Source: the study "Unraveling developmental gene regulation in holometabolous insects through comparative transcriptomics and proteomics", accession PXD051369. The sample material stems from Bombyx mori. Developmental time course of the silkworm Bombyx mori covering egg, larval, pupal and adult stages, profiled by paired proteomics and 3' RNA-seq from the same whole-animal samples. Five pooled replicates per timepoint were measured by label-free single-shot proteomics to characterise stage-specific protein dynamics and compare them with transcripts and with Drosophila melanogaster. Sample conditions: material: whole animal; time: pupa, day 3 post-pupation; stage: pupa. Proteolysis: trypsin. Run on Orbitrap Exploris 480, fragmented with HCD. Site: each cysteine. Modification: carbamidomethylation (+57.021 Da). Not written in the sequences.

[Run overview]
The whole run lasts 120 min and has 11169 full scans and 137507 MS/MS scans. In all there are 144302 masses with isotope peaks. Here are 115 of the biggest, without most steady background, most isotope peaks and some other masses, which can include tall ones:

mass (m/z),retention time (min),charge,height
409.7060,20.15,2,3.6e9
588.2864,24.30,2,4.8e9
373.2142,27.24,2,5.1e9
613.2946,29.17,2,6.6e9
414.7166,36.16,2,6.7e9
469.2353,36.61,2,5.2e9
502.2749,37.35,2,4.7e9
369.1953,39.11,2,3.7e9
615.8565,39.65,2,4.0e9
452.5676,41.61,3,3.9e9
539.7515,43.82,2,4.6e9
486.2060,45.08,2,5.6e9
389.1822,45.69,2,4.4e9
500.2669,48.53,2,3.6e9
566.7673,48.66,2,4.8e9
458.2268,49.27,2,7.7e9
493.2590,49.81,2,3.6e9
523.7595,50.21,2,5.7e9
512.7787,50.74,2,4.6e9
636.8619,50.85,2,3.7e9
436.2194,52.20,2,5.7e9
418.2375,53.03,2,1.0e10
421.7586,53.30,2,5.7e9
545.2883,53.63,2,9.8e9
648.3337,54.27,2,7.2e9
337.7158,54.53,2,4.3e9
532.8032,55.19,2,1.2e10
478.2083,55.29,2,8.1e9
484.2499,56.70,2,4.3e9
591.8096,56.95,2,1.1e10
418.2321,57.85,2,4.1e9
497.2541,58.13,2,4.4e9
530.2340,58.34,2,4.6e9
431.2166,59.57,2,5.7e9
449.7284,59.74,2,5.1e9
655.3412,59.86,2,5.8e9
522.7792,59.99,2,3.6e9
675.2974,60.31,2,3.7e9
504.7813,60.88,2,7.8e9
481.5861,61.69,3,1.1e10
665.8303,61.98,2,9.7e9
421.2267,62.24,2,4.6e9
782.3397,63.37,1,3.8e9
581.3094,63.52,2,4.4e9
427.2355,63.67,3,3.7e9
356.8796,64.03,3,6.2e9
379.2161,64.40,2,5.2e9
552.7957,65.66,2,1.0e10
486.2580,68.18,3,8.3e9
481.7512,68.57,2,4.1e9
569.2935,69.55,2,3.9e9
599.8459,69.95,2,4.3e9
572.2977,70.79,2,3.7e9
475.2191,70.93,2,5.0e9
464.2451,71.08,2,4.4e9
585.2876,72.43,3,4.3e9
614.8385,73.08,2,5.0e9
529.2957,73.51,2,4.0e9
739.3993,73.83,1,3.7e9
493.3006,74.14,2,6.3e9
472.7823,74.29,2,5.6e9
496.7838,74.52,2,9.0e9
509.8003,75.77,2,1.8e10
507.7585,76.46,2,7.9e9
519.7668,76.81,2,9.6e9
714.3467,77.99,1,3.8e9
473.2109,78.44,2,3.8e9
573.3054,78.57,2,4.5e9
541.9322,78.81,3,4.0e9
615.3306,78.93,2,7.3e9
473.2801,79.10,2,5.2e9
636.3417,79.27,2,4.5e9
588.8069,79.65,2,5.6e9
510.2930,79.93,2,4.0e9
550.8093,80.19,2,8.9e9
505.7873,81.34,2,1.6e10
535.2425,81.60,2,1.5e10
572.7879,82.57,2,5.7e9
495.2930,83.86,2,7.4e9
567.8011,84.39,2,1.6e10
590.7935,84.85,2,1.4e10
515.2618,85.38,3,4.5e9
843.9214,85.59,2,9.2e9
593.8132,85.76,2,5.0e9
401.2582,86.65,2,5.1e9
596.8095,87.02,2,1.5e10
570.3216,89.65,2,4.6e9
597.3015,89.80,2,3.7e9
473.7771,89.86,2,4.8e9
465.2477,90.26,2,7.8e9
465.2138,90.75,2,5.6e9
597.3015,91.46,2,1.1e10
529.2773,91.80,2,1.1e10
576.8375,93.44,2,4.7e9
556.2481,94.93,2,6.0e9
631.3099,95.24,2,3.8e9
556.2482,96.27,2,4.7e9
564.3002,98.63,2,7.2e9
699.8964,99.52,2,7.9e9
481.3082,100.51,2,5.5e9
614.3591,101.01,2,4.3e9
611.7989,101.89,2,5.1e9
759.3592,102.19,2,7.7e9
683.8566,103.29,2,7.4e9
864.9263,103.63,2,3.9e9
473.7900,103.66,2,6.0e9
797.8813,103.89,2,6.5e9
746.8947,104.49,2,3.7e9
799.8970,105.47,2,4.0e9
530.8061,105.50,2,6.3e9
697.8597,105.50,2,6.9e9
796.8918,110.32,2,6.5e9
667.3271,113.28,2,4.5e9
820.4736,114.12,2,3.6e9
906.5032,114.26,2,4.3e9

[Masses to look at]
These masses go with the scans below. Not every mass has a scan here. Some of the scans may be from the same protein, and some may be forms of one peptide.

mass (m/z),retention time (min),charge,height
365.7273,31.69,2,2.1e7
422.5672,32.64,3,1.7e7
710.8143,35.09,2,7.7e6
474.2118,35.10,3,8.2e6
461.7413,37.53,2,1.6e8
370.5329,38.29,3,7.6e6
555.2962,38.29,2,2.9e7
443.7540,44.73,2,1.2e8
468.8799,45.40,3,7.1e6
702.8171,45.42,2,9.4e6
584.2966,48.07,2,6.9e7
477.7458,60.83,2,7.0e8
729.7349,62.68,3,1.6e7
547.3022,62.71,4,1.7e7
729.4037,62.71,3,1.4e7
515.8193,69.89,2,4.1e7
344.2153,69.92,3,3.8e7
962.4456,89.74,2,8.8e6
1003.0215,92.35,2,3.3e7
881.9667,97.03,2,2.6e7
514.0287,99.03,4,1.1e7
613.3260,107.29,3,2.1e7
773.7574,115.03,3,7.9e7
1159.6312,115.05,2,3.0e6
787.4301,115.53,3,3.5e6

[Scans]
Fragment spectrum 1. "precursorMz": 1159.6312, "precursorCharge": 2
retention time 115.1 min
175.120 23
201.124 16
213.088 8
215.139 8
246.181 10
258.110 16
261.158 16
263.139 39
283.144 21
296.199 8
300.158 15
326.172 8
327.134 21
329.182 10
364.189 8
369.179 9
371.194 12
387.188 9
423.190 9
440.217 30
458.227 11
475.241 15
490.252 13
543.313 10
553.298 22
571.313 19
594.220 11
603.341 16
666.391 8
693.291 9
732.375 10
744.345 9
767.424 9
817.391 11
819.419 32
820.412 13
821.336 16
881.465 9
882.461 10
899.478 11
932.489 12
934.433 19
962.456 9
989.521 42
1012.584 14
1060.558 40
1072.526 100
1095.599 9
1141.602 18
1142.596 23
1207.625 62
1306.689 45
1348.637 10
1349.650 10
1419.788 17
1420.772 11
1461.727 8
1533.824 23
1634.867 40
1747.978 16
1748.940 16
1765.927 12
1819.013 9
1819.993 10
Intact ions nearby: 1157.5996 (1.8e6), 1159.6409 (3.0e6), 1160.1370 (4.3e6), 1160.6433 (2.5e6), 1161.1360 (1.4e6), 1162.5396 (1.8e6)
Assignment: LSLGEALTNLVFAGISELEDVK
How sure: confident, 99%
Alternatives: nothing close
Marked peaks: 246.181 [y2], 490.252 [y4], 603.341 [y5], 732.375 [y6], 819.419 [y7], 932.489 [y8], 989.521 [y9], 1060.558 [y10], 1207.625 [y11], 1306.689 [y12], 1419.788 [y13], 1533.824 [y14], 767.424 [y14(2+)], 1634.867 [y15], 1747.978 [y16], 1819.013 [y17], 201.124 [b2], 571.313 [b6], 899.478 [b9], 1012.584 [b10], 296.199 [b3-18], 553.298 [b6-18], 666.391 [b7-18], 881.465 [b9-18], 882.461 [b9-17], 543.313 [a6], 215.139 [LT internal], 258.110 [GEA internal], 300.158 [LGE internal], 329.182 [LTN internal], 371.194 [LGEA internal], 387.188 [SLGE internal]

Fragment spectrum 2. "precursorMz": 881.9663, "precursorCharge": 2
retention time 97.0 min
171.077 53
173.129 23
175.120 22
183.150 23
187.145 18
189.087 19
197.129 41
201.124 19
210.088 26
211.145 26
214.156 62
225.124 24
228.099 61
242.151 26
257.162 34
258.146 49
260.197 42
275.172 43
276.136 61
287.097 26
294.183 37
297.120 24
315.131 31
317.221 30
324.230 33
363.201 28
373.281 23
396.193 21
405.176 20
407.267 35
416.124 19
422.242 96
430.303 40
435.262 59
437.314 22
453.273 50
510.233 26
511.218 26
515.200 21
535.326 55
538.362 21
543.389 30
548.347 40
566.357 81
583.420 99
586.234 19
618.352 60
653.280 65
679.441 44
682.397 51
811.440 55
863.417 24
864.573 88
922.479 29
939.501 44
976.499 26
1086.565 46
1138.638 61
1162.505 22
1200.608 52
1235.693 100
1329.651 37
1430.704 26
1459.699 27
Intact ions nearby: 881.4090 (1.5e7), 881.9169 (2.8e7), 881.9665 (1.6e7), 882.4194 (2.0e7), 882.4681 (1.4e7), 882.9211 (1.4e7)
Assignment: QLGDNPPDLDDPIILK
How sure: probable, 90%
Alternatives: nothing close
Marked peaks: 260.197 [y2], 373.281 [y3], 583.420 [y5], 1138.638 [y10], 1235.693 [y11], 618.352 [y11(2+)], 242.151 [b2], 225.124 [b2-17], 396.193 [b4-18], 510.233 [b5-18], 511.218 [b5-17], 1162.505 [b11-18], 214.156 [a2], 287.097 [GDN internal], 324.230 [PII internal], 437.314 [PIIL internal], 653.280 [PPDLDD internal]
Probably co-isolated: GSTSTENFQEFLFQK (2+, m/z 881.92): 275.172 [y2], 422.242 [y3], 535.326 [y4], 682.397 [y5], 811.440 [y6], 939.501 [y7], 1086.565 [y8], 1200.608 [y9], 1329.651 [y10], 1430.704 [y11]

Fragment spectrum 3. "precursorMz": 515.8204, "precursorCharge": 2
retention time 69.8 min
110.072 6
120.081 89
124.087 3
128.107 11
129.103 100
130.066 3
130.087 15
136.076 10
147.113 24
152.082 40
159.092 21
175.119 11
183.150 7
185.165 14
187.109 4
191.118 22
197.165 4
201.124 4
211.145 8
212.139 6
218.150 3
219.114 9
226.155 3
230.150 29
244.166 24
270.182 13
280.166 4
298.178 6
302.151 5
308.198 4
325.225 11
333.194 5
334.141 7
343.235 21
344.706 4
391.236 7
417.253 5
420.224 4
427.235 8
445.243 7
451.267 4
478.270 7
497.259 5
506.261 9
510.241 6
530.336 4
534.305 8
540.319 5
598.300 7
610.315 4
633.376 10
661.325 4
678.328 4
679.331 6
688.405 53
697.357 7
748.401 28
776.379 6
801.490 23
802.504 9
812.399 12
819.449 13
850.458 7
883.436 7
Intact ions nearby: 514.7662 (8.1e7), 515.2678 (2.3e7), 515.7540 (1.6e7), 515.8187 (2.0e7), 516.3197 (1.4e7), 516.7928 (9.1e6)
Assignment: TKLPLSFPK
How sure: confident, 99%
Alternatives: nothing close
Marked peaks: 147.113 [y1], 244.166 [y2], 391.236 [y3], 478.270 [y4], 688.405 [y6], 344.706 [y6(2+)], 801.490 [y7], 230.150 [b2], 343.235 [b3], 129.103 [y1-18], 130.087 [y1-17], 226.155 [y2-18], 212.139 [b2-18], 325.225 [b3-18], 280.166 [PLS-18 internal], 298.178 [PLS internal], 445.243 [PLSF internal], 120.081 [Imm-F]
Probably co-isolated: FADVM[+15.9949]IYR (2+, m/z 515.76): 175.119 [y1], 219.114 [b2], 334.141 [b3], 451.267 [y3], 598.300 [y4], 812.399 [y6], 883.436 [y7]

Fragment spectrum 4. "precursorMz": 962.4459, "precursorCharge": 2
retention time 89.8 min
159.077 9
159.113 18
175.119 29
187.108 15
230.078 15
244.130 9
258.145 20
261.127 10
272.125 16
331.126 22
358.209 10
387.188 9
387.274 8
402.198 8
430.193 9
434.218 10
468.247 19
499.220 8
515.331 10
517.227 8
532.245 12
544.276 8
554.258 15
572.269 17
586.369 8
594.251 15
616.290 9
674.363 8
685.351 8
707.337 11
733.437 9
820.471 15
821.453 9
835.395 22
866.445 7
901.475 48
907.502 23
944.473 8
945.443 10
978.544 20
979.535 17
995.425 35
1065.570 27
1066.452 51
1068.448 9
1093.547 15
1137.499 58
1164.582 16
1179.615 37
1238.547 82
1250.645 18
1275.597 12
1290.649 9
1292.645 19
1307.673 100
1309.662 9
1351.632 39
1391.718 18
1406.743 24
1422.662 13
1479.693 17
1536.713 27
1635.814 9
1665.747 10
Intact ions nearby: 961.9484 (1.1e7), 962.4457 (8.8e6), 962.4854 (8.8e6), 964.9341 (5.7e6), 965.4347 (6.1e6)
Assignment: TGVEGGALTAACGALCGAMR selected as M+1
How sure: confident, 99%
Alternatives: nothing close
Marked peaks: 175.119 [y1], 434.218 [y4], 594.251 [y5], 707.337 [y6], 835.395 [y8], 995.425 [y9], 1066.452 [y10], 1137.499 [y11], 1238.547 [y12], 1351.632 [y13], 1422.662 [y14], 1479.693 [y15], 1536.713 [y16], 1665.747 [y17], 159.077 [b2], 258.145 [b3], 387.188 [b4], 572.269 [b7], 685.351 [b8], 554.258 [b7-18], 544.276 [a7], 244.130 [TAA internal]

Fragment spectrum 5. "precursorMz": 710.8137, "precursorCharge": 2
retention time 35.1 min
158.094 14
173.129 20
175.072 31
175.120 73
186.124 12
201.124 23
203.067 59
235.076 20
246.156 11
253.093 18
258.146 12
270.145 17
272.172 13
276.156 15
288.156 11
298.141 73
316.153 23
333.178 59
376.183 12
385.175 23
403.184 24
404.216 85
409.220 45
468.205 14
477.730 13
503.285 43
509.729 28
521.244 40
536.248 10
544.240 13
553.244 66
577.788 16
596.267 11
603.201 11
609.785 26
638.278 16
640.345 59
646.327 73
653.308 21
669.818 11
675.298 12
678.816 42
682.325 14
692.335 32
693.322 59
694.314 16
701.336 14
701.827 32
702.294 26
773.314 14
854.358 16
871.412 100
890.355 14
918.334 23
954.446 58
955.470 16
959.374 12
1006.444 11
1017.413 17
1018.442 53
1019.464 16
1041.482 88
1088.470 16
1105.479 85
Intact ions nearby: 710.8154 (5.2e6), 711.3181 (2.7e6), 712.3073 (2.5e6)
Assignment: DSLSM[+15.9949]CAHVAGEK
How sure: confident, 99%
Alternatives: nothing close
Marked peaks: 276.156 [y2], 333.178 [y3], 404.216 [y4], 503.285 [y5], 640.345 [y6], 871.412 [y8], 1018.442 [y9], 509.729 [y9(2+)], 1105.479 [y10], 553.244 [y10(2+)], 609.785 [y11(2+)], 653.308 [y12(2+)], 203.067 [b2], 316.153 [b3], 403.184 [b4], 1017.413 [b9], 258.146 [y2-18], 954.446 [y9-64], 477.730 [y9-64(2+)], 1041.482 [y10-64], 521.244 [y10-64(2+)], 544.240 [y10-18(2+)], 577.788 [y11-64(2+)], 298.141 [b3-18], 385.175 [b4-18], 175.072 [a2], 288.156 [a3], 678.816 [prec-64(2+)], 173.129 [SL-28 internal], 201.124 [SL internal], 235.076 [SM[+15.9949] internal], 468.205 [CAHV internal]

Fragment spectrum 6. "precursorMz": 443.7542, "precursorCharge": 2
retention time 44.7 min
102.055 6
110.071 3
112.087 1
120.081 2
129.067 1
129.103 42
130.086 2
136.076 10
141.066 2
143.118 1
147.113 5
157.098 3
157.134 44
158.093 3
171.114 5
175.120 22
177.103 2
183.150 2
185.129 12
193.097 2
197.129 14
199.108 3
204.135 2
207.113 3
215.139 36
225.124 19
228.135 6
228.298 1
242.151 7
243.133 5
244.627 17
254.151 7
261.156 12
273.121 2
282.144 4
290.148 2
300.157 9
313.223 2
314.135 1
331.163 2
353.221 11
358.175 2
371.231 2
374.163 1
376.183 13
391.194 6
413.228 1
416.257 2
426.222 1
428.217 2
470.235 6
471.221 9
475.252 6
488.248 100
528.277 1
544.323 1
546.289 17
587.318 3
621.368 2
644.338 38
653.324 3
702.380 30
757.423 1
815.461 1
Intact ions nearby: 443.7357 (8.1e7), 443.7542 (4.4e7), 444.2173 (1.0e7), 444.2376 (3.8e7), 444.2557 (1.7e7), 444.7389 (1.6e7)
Assignment: ALGVAVDGGK
How sure: confident, 99%
Alternatives: nothing close
Marked peaks: 147.113 [y1], 204.135 [y2], 261.156 [y3], 376.183 [y4], 475.252 [y5], 546.289 [y6], 702.380 [y8], 815.461 [y9], 185.129 [b2], 242.151 [b3], 129.103 [y1-18], 130.086 [y1-17], 358.175 [y4-18], 528.277 [y6-18], 157.134 [a2], 228.135 [GVA internal]

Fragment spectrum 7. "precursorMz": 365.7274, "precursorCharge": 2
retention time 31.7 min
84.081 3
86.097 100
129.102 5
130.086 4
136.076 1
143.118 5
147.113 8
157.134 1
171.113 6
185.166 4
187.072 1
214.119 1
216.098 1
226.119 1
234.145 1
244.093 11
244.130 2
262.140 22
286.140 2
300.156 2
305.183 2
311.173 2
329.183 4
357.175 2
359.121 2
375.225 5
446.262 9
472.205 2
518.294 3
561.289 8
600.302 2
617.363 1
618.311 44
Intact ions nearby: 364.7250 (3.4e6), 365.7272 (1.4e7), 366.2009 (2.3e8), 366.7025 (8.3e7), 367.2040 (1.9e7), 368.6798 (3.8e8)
Assignment: LVNVASK
How sure: probable, 85%
Alternatives: nothing close
Marked peaks: 147.113 [y1], 234.145 [y2], 305.183 [y3], 518.294 [y5], 617.363 [y6], 129.102 [y1-18], 130.086 [y1-17], 185.166 [a2], 143.118 [VA-28 internal], 171.113 [VA internal], 214.119 [VN internal], 84.081 [Imm-K-17], 86.097 [Imm-L/I]

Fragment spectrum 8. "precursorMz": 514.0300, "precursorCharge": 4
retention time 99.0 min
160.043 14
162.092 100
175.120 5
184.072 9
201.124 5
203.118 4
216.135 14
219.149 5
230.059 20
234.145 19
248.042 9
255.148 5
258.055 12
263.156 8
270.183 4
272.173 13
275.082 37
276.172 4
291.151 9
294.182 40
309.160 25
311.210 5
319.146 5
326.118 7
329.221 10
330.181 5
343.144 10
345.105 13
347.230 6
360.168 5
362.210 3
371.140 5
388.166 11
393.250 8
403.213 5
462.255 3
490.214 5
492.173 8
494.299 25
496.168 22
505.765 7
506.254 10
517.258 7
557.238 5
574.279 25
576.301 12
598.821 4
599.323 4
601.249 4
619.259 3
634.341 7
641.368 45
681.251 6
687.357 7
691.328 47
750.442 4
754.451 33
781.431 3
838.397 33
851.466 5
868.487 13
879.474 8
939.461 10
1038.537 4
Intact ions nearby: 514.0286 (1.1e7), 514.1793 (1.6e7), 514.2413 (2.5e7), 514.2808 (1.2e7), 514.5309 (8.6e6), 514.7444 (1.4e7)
Assignment: SKLPYDLHLEAVLGNMPR
How sure: probable, 90%
Alternatives: nothing close
Marked peaks: 175.120 [y1], 272.173 [y2], 403.213 [y3], 517.258 [y4], 574.279 [y5], 687.357 [y6], 216.135 [b2], 329.221 [b3], 598.821 [b10(2+)], 634.341 [b11(2+)], 255.148 [y2-17], 311.210 [b3-18], 599.323 [b10(2+) 13C]

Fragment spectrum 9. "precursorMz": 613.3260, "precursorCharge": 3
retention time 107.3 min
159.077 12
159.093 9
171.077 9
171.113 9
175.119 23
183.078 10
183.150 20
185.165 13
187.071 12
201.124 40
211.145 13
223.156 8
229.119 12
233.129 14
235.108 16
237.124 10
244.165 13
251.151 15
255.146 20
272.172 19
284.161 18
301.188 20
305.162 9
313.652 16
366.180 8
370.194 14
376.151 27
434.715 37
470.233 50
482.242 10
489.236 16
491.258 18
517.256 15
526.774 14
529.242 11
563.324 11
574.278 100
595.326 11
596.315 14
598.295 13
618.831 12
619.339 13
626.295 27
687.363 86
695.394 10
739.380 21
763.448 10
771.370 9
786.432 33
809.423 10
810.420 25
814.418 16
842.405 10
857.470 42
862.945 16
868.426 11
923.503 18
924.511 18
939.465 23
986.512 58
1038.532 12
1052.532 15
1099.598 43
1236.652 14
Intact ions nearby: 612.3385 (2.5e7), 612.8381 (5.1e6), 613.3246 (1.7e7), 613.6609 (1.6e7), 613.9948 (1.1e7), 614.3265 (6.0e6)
Against scan 8, the neutral mass is about 215.13 Da lighter. The peaks in common include that scan's y1, y2, y4, y5 and y6. Shifted by that mass, divided by the ion's charge: that scan's b10(2+) to 491.258 (b8(2+) here), b11(2+) to 526.774 (b9(2+) here).
Assignment: LPYDLHLEAVLGNMPR
How sure: confident, 99%
Alternatives: nothing close
Marked peaks: 175.119 [y1], 272.172 [y2], 517.256 [y4], 574.278 [y5], 687.363 [y6], 786.432 [y7], 857.470 [y8], 986.512 [y9], 1099.598 [y10], 1236.652 [y11], 618.831 [y11(2+)], 814.418 [y14(2+)], 862.945 [y15(2+)], 211.145 [b2], 489.236 [b4], 739.380 [b6], 370.194 [b6(2+)], 491.258 [b8(2+)], 526.774 [b9(2+)], 255.146 [y2-17], 183.150 [a2], 171.113 [AV internal], 201.124 [DL-28 internal], 223.156 [LH-28 internal], 229.119 [DL internal], 251.151 [LH internal], 366.180 [DLH internal], 376.151 [PYD internal], 529.242 [YDLH internal], 626.295 [PYDLH internal]

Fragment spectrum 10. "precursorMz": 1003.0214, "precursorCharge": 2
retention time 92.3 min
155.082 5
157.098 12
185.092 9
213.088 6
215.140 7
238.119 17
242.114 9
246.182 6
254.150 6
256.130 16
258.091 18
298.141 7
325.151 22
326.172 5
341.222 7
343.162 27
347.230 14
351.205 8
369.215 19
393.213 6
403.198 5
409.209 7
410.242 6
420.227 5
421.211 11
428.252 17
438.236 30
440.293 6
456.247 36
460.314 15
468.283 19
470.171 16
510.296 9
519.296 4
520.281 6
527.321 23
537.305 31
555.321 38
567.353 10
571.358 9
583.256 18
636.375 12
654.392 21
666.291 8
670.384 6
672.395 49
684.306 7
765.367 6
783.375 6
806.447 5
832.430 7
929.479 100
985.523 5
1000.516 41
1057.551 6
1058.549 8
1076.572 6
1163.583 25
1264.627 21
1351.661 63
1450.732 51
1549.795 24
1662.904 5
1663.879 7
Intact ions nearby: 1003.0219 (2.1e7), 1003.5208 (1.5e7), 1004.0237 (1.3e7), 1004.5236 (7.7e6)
Assignment: SPGTLVVSTYAPCPDITVK
How sure: confident, 99%
Alternatives: nothing close
Marked peaks: 246.182 [y2], 347.230 [y3], 460.314 [y4], 672.395 [y6], 832.430 [y7], 929.479 [y8], 1000.516 [y9], 1163.583 [y10], 1264.627 [y11], 1351.661 [y12], 1450.732 [y13], 1549.795 [y14], 185.092 [b2], 242.114 [b3], 343.162 [b4], 456.247 [b5], 555.321 [b6], 1076.572 [b11], 325.151 [b4-18], 438.236 [b5-18], 537.305 [b6-18], 636.375 [b7-18], 1058.549 [b11-18], 157.098 [a2], 428.252 [a5], 527.321 [a6], 155.082 [PG internal], 213.088 [PD internal], 215.140 [TL internal], 238.119 [PGT-18 internal], 256.130 [PGT internal], 258.091 [PC internal], 326.172 [PDI internal], 369.215 [PGTL internal], 468.283 [PGTLV internal], 470.171 [PCPD internal], 567.353 [PGTLVV internal], 583.256 [PCPDI internal], 684.306 [PCPDIT internal]

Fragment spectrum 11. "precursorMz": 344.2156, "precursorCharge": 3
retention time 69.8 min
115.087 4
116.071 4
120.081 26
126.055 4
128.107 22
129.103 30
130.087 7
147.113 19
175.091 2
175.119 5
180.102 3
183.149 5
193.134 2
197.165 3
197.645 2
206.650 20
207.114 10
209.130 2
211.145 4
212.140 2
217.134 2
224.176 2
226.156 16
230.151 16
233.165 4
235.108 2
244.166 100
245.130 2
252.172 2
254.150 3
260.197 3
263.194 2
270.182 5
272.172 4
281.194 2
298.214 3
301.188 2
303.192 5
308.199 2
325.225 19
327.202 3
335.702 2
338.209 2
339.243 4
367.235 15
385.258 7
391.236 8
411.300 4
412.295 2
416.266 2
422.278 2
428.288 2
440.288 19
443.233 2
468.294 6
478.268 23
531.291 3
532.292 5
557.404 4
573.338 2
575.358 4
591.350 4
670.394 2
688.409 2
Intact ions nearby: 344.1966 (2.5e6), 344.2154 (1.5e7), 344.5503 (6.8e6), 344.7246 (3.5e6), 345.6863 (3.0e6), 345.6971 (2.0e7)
The same neutral mass as scan 3, at another charge and at about the same time. The peaks in common include that scan's b2, y1, y2, y3, y4 and y6.
Assignment: TKLPLSFPK
How sure: confident, 99%
Alternatives: nothing close
Marked peaks: 147.113 [y1], 244.166 [y2], 391.236 [y3], 478.268 [y4], 591.350 [y5], 688.409 [y6], 230.151 [b2], 440.288 [b4], 129.103 [y1-18], 130.087 [y1-17], 226.156 [y2-18], 573.338 [y5-18], 670.394 [y6-18], 335.702 [y6-18(2+)], 212.140 [b2-18], 325.225 [b3-18], 422.278 [b4-18], 412.295 [a4], 338.209 [prec-18(3+)], 183.149 [LP-28 internal], 207.114 [SF-28 internal], 211.145 [LP internal], 217.134 [FP-28 internal], 235.108 [SF internal], 245.130 [FP internal], 339.243 [KLP internal], 120.081 [Imm-F]

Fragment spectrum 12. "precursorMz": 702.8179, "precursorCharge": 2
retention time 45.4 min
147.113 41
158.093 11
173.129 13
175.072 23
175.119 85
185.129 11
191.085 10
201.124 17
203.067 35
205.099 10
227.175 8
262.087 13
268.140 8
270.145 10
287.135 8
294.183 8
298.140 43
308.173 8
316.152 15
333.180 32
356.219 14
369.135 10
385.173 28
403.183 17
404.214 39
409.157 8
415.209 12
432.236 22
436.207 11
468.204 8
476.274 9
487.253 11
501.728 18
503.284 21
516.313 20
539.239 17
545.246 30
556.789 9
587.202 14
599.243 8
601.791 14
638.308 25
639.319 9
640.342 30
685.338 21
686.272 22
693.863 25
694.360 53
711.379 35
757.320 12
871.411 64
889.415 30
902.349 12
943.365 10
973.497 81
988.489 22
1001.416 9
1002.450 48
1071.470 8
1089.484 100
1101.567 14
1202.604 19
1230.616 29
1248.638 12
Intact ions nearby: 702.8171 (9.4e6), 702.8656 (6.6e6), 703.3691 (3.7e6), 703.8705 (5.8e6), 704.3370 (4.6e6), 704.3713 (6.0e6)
Relative to scan 5, this peptide measures about 15.99 Da lighter. Recurring here: that scan's b2, b3, b4, y3, y4, y5, y6 and y8. Moved by the same mass, divided by the ion's charge: that scan's b9 to 1001.416, y9 to 1002.450, y9(2+) to 501.728, y10 to 1089.484, y10(2+) to 545.246.
Assignment: DSLSMCAHVAGEK
How sure: confident, 99%
Alternatives: nothing close
Marked peaks: 147.113 [y1], 333.180 [y3], 404.214 [y4], 503.284 [y5], 640.342 [y6], 711.379 [y7], 871.411 [y8], 436.207 [y8(2+)], 1002.450 [y9], 501.728 [y9(2+)], 1089.484 [y10], 545.246 [y10(2+)], 601.791 [y11(2+)], 203.067 [b2], 316.152 [b3], 403.183 [b4], 902.349 [b8], 1001.416 [b9], 694.360 [y7-17], 1071.470 [y10-18], 298.140 [b3-18], 385.173 [b4-18], 175.072 [a2], 173.129 [SL-28 internal], 201.124 [SL internal], 308.173 [AHV internal], 369.135 [CAH internal], 468.204 [CAHV internal]
Probably co-isolated: FGARPSGSEVLER (2+, m/z 702.87): 175.119 [y1], 205.099 [b2], 432.236 [b4], 516.313 [y4], 889.415 [b9], 973.497 [y9], 988.489 [b10], 1101.567 [b11], 1230.616 [b12]

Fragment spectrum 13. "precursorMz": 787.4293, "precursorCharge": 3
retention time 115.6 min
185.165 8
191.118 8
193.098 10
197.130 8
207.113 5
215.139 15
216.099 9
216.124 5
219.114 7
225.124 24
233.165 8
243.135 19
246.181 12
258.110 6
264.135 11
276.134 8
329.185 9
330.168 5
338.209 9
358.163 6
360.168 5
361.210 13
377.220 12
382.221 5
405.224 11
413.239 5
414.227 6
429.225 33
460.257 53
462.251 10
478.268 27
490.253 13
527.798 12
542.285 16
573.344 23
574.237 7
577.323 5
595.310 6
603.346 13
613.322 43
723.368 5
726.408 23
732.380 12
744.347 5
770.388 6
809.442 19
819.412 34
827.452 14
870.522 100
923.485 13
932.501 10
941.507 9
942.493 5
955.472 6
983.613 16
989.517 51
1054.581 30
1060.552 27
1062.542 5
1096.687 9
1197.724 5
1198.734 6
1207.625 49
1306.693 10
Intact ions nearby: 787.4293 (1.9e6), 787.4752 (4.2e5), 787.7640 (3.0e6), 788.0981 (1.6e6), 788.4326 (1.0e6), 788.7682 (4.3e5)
Against scan 1, the neutral mass is about 42.02 Da heavier. Shared peaks include that scan's y4, y6, y7, y8, y9, y10, y11 and y12. Moved by the same mass: scan 1's b2 to 243.135, b6 to 613.322, b9 to 941.507, b10 to 1054.581.
Assignment: [+42.0106]-LSLGEALTNLVFAGISELEDVK
How sure: probable, 85%
Alternatives: nothing close
Marked peaks: 246.181 [y2], 361.210 [y3], 490.253 [y4], 732.380 [y6], 819.412 [y7], 932.501 [y8], 989.517 [y9], 1060.552 [y10], 1207.625 [y11], 1306.693 [y12], 243.135 [b2], 413.239 [b4], 542.285 [b5], 613.322 [b6], 726.408 [b7], 827.452 [b8], 941.507 [b9], 1054.581 [b10], 225.124 [b2-18], 338.209 [b3-18], 595.310 [b6-18], 809.442 [b8-18], 923.485 [b9-18], 215.139 [a2], 191.118 [FA-28 internal], 216.099 [TN internal], 219.114 [FA internal], 258.110 [GEA internal], 276.134 [FAG internal], 329.185 [LTN internal], 330.168 [ISE internal], 358.163 [LED internal]

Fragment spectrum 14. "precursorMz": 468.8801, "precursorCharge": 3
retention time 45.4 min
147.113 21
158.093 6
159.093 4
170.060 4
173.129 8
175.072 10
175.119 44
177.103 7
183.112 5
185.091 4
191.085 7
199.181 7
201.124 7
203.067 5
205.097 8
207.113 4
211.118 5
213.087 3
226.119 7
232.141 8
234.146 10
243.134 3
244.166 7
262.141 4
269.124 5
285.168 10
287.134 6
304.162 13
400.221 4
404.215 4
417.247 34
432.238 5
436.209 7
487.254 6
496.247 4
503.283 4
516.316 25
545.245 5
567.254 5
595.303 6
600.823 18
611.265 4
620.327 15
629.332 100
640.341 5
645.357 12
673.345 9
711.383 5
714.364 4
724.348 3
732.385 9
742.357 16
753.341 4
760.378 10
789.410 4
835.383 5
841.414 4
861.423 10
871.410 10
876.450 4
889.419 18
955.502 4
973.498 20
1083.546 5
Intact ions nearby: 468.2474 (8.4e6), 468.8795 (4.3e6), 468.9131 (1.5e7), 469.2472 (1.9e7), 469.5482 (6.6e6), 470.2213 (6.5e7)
The same neutral mass as scan 12, at another charge and at about the same time. Shared peaks include scan 12's y1, y4, y5, y6, y7, y8, y8(2+) and y10(2+).
Assignment: DSLSMCAHVAGEK
How sure: probable, 90%
Alternatives: nothing close
Marked peaks: 147.113 [y1], 404.215 [y4], 503.283 [y5], 640.341 [y6], 711.383 [y7], 871.410 [y8], 436.209 [y8(2+)], 545.245 [y10(2+)], 203.067 [b2], 175.072 [a2]
Probably co-isolated: FGARPSGSEVLER (3+, m/z 468.91): 175.119 [y1], 205.097 [b2], 304.162 [y2], 417.247 [y3], 432.238 [b4], 516.316 [y4], 645.357 [y5], 673.345 [b7], 732.385 [y6], 760.378 [b8], 789.410 [y7], 876.450 [y8], 889.419 [b9], 973.498 [y9]

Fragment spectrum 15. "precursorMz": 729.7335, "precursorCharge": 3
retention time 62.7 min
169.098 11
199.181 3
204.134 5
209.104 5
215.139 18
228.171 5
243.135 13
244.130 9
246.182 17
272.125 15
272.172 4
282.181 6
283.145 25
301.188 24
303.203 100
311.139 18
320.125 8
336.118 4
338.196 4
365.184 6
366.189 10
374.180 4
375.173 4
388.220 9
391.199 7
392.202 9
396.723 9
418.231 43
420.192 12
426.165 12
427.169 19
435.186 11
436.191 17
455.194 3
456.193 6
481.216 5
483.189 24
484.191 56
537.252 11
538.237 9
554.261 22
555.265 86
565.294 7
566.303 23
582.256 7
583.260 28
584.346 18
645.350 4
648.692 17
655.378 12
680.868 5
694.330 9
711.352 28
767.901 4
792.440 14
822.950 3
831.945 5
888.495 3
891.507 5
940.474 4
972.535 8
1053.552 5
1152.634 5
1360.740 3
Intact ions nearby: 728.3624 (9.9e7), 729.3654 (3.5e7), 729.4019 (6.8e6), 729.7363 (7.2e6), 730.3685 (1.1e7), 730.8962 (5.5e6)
Assignment: IEPALKEENSALVHAPVSPGK selected as M+1
How sure: confident, 99%
Alternatives: nothing close
Marked peaks: 204.134 [y2], 301.188 [y3], 388.220 [y4], 584.346 [y6], 655.378 [y7], 792.440 [y8], 396.723 [y8(2+)], 891.507 [y9], 767.901 [y15(2+)], 831.945 [y16(2+)], 888.495 [y17(2+)], 972.535 [y19(2+)], 648.692 [y19(3+)], 243.135 [b2], 215.139 [a2]

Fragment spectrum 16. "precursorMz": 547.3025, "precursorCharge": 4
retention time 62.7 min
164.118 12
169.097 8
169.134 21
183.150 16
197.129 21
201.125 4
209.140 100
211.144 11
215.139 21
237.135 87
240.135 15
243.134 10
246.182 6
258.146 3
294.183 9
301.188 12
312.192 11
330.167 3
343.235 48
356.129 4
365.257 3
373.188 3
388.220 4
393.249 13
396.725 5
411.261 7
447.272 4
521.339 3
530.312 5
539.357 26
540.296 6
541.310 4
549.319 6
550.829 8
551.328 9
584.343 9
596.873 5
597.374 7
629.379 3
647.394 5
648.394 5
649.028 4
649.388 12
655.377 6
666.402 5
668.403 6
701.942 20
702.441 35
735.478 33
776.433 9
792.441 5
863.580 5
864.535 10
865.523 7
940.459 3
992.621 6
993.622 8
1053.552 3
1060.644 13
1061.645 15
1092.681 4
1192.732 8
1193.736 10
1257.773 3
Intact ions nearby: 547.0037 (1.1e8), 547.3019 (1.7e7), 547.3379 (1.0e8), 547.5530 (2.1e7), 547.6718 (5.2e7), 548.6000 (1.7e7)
Assignment: IEPALKEENSALVHAPVSPGK
How sure: probable, 90%
Alternatives: nothing close
Marked peaks: 301.188 [y3], 388.220 [y4], 584.343 [y6], 655.377 [y7], 792.441 [y8], 396.725 [y8(2+)], 243.134 [b2], 215.139 [a2], 312.192 [a3]
Probably co-isolated: HVPITVEKPVPVPVK (3+, m/z 547.00): 237.135 [b2], 246.182 [y2], 343.235 [y3], 447.272 [b4], 539.357 [y5], 647.394 [b6], 735.478 [y7], 776.433 [b7], 863.580 [y8], 992.621 [y9], 1192.732 [y11]

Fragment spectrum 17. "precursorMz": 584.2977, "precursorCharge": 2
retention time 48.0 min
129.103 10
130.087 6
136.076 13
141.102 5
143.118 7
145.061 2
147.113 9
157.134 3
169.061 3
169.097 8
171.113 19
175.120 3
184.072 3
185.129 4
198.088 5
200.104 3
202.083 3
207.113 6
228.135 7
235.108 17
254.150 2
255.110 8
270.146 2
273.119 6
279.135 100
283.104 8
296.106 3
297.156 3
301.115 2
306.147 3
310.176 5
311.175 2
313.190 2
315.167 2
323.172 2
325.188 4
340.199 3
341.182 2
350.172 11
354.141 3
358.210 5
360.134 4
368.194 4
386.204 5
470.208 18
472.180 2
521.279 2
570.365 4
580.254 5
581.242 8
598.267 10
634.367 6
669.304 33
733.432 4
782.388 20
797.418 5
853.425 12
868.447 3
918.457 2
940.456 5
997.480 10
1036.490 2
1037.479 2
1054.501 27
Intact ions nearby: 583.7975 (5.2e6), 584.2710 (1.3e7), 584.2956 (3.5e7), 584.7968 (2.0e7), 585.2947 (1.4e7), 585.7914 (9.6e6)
Assignment: LGGSALAQCYK
How sure: confident, 99%
Alternatives: nothing close
Marked peaks: 147.113 [y1], 310.176 [y2], 470.208 [y3], 598.267 [y4], 669.304 [y5], 782.388 [y6], 853.425 [y7], 940.456 [y8], 997.480 [y9], 1054.501 [y10], 171.113 [b2], 228.135 [b3], 315.167 [b4], 386.204 [b5], 129.103 [y1-18], 130.087 [y1-17], 580.254 [y4-18], 581.242 [y4-17], 1036.490 [y10-18], 1037.479 [y10-17], 297.156 [b4-18], 368.194 [b5-18], 143.118 [a2], 358.210 [a5], 145.061 [GS internal], 157.134 [AL-28 internal], 184.072 [GGS-18 internal], 185.129 [AL internal], 200.104 [AQ internal], 202.083 [GGS internal], 273.119 [GGSA internal], 313.190 [LAQ internal], 360.134 [AQC internal], 136.076 [Imm-Y]

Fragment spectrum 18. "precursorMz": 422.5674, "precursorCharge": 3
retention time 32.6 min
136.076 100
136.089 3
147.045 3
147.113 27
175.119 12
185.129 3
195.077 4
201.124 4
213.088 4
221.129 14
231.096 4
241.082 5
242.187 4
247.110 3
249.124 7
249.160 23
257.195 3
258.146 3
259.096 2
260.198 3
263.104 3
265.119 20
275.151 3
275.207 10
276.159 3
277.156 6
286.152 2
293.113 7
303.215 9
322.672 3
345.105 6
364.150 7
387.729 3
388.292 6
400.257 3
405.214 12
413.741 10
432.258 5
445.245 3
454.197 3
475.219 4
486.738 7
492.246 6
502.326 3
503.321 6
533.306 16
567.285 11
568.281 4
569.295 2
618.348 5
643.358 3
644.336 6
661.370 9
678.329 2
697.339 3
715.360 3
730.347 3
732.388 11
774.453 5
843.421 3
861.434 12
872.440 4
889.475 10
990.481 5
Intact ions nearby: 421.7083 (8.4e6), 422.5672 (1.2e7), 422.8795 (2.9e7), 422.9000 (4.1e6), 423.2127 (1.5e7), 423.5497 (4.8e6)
Assignment: KTFDLQTEKR
How sure: confident, 99%
Alternatives: nothing close
Marked peaks: 175.119 [y1], 303.215 [y2], 432.258 [y3], 533.306 [y4], 661.370 [y5], 774.453 [y6], 387.729 [y6(2+)], 889.475 [y7], 445.245 [y7(2+)], 569.295 [y9(2+)], 492.246 [b4], 643.358 [y5-18], 644.336 [y5-17], 322.672 [y5-17(2+)], 475.219 [b4-17], 364.150 [TFD internal]

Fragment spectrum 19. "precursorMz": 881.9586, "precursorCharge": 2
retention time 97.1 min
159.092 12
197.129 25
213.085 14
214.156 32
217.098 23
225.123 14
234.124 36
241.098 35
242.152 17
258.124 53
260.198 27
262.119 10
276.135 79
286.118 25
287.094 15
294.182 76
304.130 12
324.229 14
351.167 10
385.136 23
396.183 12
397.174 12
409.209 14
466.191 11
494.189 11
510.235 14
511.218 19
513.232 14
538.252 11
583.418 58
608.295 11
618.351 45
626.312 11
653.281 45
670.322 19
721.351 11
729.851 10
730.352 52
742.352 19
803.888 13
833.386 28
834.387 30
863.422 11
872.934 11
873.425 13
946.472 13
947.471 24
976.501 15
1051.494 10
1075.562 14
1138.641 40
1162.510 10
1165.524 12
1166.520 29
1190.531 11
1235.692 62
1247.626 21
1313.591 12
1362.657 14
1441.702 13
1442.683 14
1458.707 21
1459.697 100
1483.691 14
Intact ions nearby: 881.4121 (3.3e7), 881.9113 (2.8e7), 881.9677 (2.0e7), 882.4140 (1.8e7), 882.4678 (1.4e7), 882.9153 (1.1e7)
Same precursor as scan 2 and at about the same time. Recurring here: that scan's b2, y2, y5, y10, y11 and y11(2+).
Assignment: QLGDNPPDLDDPIILK
How sure: probable, 90%
Alternatives: nothing close
Marked peaks: 260.198 [y2], 583.418 [y5], 1138.641 [y10], 1235.692 [y11], 618.351 [y11(2+)], 242.152 [b2], 225.123 [b2-17], 397.174 [b4-17], 510.235 [b5-18], 511.218 [b5-17], 1162.510 [b11-18], 214.156 [a2], 324.229 [PII internal], 538.252 [PPDLD internal], 653.281 [PPDLDD internal]

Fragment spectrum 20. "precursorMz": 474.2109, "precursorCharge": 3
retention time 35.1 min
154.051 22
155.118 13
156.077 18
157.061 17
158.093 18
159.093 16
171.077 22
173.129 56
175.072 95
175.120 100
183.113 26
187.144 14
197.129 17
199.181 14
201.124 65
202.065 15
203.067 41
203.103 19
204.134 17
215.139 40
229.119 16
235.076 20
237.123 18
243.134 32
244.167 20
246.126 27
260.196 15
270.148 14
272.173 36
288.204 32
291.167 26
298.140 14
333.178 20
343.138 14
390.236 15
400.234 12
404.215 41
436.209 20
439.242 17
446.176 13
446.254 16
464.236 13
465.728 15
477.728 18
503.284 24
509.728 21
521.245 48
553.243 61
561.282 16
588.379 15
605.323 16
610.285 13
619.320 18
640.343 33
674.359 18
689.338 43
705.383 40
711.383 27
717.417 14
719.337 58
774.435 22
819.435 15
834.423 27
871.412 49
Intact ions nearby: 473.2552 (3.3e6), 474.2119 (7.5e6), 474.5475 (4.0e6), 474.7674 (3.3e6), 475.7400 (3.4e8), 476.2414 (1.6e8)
Same neutral mass as scan 5, in a different charge state and at about the same time. The peaks in common include scan 5's b2, y3, y4, y5, y6, y8, y9(2+) and y10(2+).
Assignment: DSLSM[+15.9949]CAHVAGEK
How sure: confident, 99%
Alternatives: nothing close
Marked peaks: 333.178 [y3], 404.215 [y4], 503.284 [y5], 640.343 [y6], 711.383 [y7], 871.412 [y8], 436.209 [y8(2+)], 509.728 [y9(2+)], 553.243 [y10(2+)], 203.067 [b2], 477.728 [y9-64(2+)], 521.245 [y10-64(2+)], 298.140 [b3-18], 175.072 [a2]

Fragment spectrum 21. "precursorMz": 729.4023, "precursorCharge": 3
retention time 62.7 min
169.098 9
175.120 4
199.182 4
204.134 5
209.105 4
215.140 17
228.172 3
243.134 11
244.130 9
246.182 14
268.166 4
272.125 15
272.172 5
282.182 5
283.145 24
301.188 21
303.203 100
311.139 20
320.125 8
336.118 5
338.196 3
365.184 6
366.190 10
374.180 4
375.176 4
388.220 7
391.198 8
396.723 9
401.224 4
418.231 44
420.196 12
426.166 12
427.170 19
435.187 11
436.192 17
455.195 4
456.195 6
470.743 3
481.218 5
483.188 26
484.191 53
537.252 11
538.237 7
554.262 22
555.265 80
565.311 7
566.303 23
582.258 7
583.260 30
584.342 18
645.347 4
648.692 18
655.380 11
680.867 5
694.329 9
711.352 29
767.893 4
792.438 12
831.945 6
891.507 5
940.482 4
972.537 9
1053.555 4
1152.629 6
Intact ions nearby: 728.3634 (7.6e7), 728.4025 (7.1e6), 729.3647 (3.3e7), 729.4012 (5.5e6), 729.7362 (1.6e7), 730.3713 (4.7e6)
Same neutral mass as scan 16, in a different charge state and at about the same time. Recurring here: scan 16's b2, y3, y4, y6, y7, y8 and y8(2+).
Assignment: IEPALKEENSALVHAPVSPGK
How sure: confident, 99%
Alternatives: nothing close
Marked peaks: 204.134 [y2], 301.188 [y3], 388.220 [y4], 584.342 [y6], 655.380 [y7], 792.438 [y8], 396.723 [y8(2+)], 891.507 [y9], 767.893 [y15(2+)], 831.945 [y16(2+)], 972.537 [y19(2+)], 648.692 [y19(3+)], 243.134 [b2], 215.140 [a2]

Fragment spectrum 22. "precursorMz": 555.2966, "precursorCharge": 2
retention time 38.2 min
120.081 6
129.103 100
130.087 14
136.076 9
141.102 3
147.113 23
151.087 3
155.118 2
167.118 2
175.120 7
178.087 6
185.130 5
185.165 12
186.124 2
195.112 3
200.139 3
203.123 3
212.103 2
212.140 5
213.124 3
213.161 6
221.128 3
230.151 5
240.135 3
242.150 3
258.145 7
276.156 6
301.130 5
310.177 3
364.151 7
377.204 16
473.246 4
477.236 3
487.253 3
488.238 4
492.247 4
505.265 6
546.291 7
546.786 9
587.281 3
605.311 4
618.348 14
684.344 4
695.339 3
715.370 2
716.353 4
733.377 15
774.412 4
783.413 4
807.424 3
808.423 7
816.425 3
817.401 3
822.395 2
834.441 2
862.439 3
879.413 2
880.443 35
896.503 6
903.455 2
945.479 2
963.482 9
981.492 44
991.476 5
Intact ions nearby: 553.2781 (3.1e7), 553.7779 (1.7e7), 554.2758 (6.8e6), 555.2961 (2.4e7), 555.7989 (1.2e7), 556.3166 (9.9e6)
Compared with scan 18, this peptide measures about 156.10 Da lighter. Recurring here: scan 18's b4. Shifted by that mass: that scan's y2 to 147.113 (y1 here), y3 to 276.156 (y2 here), y4 to 377.204 (y3 here), y5 to 505.265 (y4 here), y6 to 618.348 (y5 here).
Assignment: KTFDLQTEK
How sure: confident, 99%
Alternatives: nothing close
Marked peaks: 147.113 [y1], 276.156 [y2], 377.204 [y3], 505.265 [y4], 618.348 [y5], 880.443 [y7], 981.492 [y8], 230.151 [b2], 492.247 [b4], 834.441 [b7], 963.482 [b8], 129.103 [y1-18], 130.087 [y1-17], 258.145 [y2-18], 487.253 [y4-18], 488.238 [y4-17], 862.439 [y7-18], 212.140 [b2-18], 213.124 [b2-17], 816.425 [b7-18], 945.479 [b8-18], 546.291 [prec-18(2+)], 546.786 [prec-17(2+)], 242.150 [LQ internal], 364.151 [TFD internal], 477.236 [TFDL internal], 120.081 [Imm-F]

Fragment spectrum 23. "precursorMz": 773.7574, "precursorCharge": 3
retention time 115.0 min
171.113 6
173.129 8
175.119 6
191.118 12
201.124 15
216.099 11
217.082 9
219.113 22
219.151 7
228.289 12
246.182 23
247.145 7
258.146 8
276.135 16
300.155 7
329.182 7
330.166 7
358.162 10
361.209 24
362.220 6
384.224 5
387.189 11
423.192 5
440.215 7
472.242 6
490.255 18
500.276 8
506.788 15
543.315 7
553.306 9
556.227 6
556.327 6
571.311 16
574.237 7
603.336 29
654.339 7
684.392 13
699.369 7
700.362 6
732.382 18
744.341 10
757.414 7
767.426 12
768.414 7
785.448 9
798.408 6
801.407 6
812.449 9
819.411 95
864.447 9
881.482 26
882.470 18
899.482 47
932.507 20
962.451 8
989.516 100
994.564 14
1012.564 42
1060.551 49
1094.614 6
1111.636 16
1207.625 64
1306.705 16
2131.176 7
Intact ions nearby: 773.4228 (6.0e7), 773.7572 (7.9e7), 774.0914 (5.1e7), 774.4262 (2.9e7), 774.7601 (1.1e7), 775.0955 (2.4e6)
Assignment: LSLGEALTNLVFAGISELEDVK selected as M+1
How sure: confident, 99%
Alternatives: nothing close
Marked peaks: 246.182 [y2], 361.209 [y3], 490.255 [y4], 603.336 [y5], 732.382 [y6], 819.411 [y7], 932.507 [y8], 989.516 [y9], 1060.551 [y10], 1207.625 [y11], 1306.705 [y12], 767.426 [y14(2+)], 201.124 [b2], 500.276 [b5], 571.311 [b6], 684.392 [b7], 785.448 [b8], 899.482 [b9], 1012.564 [b10], 1111.636 [b11], 472.242 [y4-18], 801.407 [y7-18], 553.306 [b6-18], 881.482 [b9-18], 882.470 [b9-17], 994.564 [b10-18], 1094.614 [b11-17], 173.129 [a2], 543.315 [a6], 171.113 [LG internal], 191.118 [FA-28 internal], 216.099 [TN internal], 217.082 [SE internal], 219.113 [FA internal], 219.151 [VF-28 internal], 247.145 [VF internal], 258.146 [SLG internal], 276.135 [FAG internal], 300.155 [LGE internal], 329.182 [LTN internal], 330.166 [ISE internal], 358.162 [LED internal], 387.189 [SLGE internal]

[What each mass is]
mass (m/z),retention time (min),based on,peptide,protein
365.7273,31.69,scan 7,LVNVASK,Phosphoribosylformylglycinamidine synthase (A0A8R1WNH8)
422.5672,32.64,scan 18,KTFDLQTEKR,Phosphoribosylformylglycinamidine synthase (A0A8R1WNH8)
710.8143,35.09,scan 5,DSLSM[+15.9949]CAHVAGEK,Phosphoribosylformylglycinamidine synthase (A0A8R1WNH8)
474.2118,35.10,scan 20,DSLSM[+15.9949]CAHVAGEK,Phosphoribosylformylglycinamidine synthase (A0A8R1WNH8)
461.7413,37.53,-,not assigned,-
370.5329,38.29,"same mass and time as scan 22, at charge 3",KTFDLQTEK,Phosphoribosylformylglycinamidine synthase (A0A8R1WNH8)
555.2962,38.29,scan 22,KTFDLQTEK,Phosphoribosylformylglycinamidine synthase (A0A8R1WNH8)
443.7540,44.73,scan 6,ALGVAVDGGK,Phosphoribosylformylglycinamidine synthase (A0A8R1WNH8)
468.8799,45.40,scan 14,DSLSMCAHVAGEK,Phosphoribosylformylglycinamidine synthase (A0A8R1WNH8)
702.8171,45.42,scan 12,DSLSMCAHVAGEK,Phosphoribosylformylglycinamidine synthase (A0A8R1WNH8)
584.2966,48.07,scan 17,LGGSALAQCYK,Phosphoribosylformylglycinamidine synthase (A0A8R1WNH8)
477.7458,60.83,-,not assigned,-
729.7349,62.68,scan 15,IEPALKEENSALVHAPVSPGK selected as M+1,Phosphoribosylformylglycinamidine synthase (A0A8R1WNH8)
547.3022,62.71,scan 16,IEPALKEENSALVHAPVSPGK,Phosphoribosylformylglycinamidine synthase (A0A8R1WNH8)
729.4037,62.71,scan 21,IEPALKEENSALVHAPVSPGK,Phosphoribosylformylglycinamidine synthase (A0A8R1WNH8)
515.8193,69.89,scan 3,TKLPLSFPK,Phosphoribosylformylglycinamidine synthase (A0A8R1WNH8)
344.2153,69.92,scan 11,TKLPLSFPK,Phosphoribosylformylglycinamidine synthase (A0A8R1WNH8)
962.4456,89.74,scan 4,TGVEGGALTAACGALCGAMR selected as M+1,Phosphoribosylformylglycinamidine synthase (A0A8R1WNH8)
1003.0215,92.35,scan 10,SPGTLVVSTYAPCPDITVK,Phosphoribosylformylglycinamidine synthase (A0A8R1WNH8)
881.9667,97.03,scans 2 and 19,QLGDNPPDLDDPIILK,Phosphoribosylformylglycinamidine synthase (A0A8R1WNH8)
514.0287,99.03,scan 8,SKLPYDLHLEAVLGNMPR,Phosphoribosylformylglycinamidine synthase (A0A8R1WNH8)
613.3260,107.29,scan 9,LPYDLHLEAVLGNMPR,Phosphoribosylformylglycinamidine synthase (A0A8R1WNH8)
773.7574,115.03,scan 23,LSLGEALTNLVFAGISELEDVK selected as M+1,Phosphoribosylformylglycinamidine synthase (A0A8R1WNH8)
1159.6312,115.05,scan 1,LSLGEALTNLVFAGISELEDVK,Phosphoribosylformylglycinamidine synthase (A0A8R1WNH8)
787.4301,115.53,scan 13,[+42.0106]-LSLGEALTNLVFAGISELEDVK,Phosphoribosylformylglycinamidine synthase (A0A8R1WNH8)

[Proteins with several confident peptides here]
- Scans 1, 2, 3, 4, 5, 6, 7, 8, 9, 10, 11, 12, 13, 14, 15, 16, 17, 18, 19, 20, 21, 22 and 23: 14 peptides of Phosphoribosylformylglycinamidine synthase (A0A8R1WNH8). These scans cover residues 630-666, 680-686, 751-772, 783-825, 828-867 and 870-896 of its 1340 residues.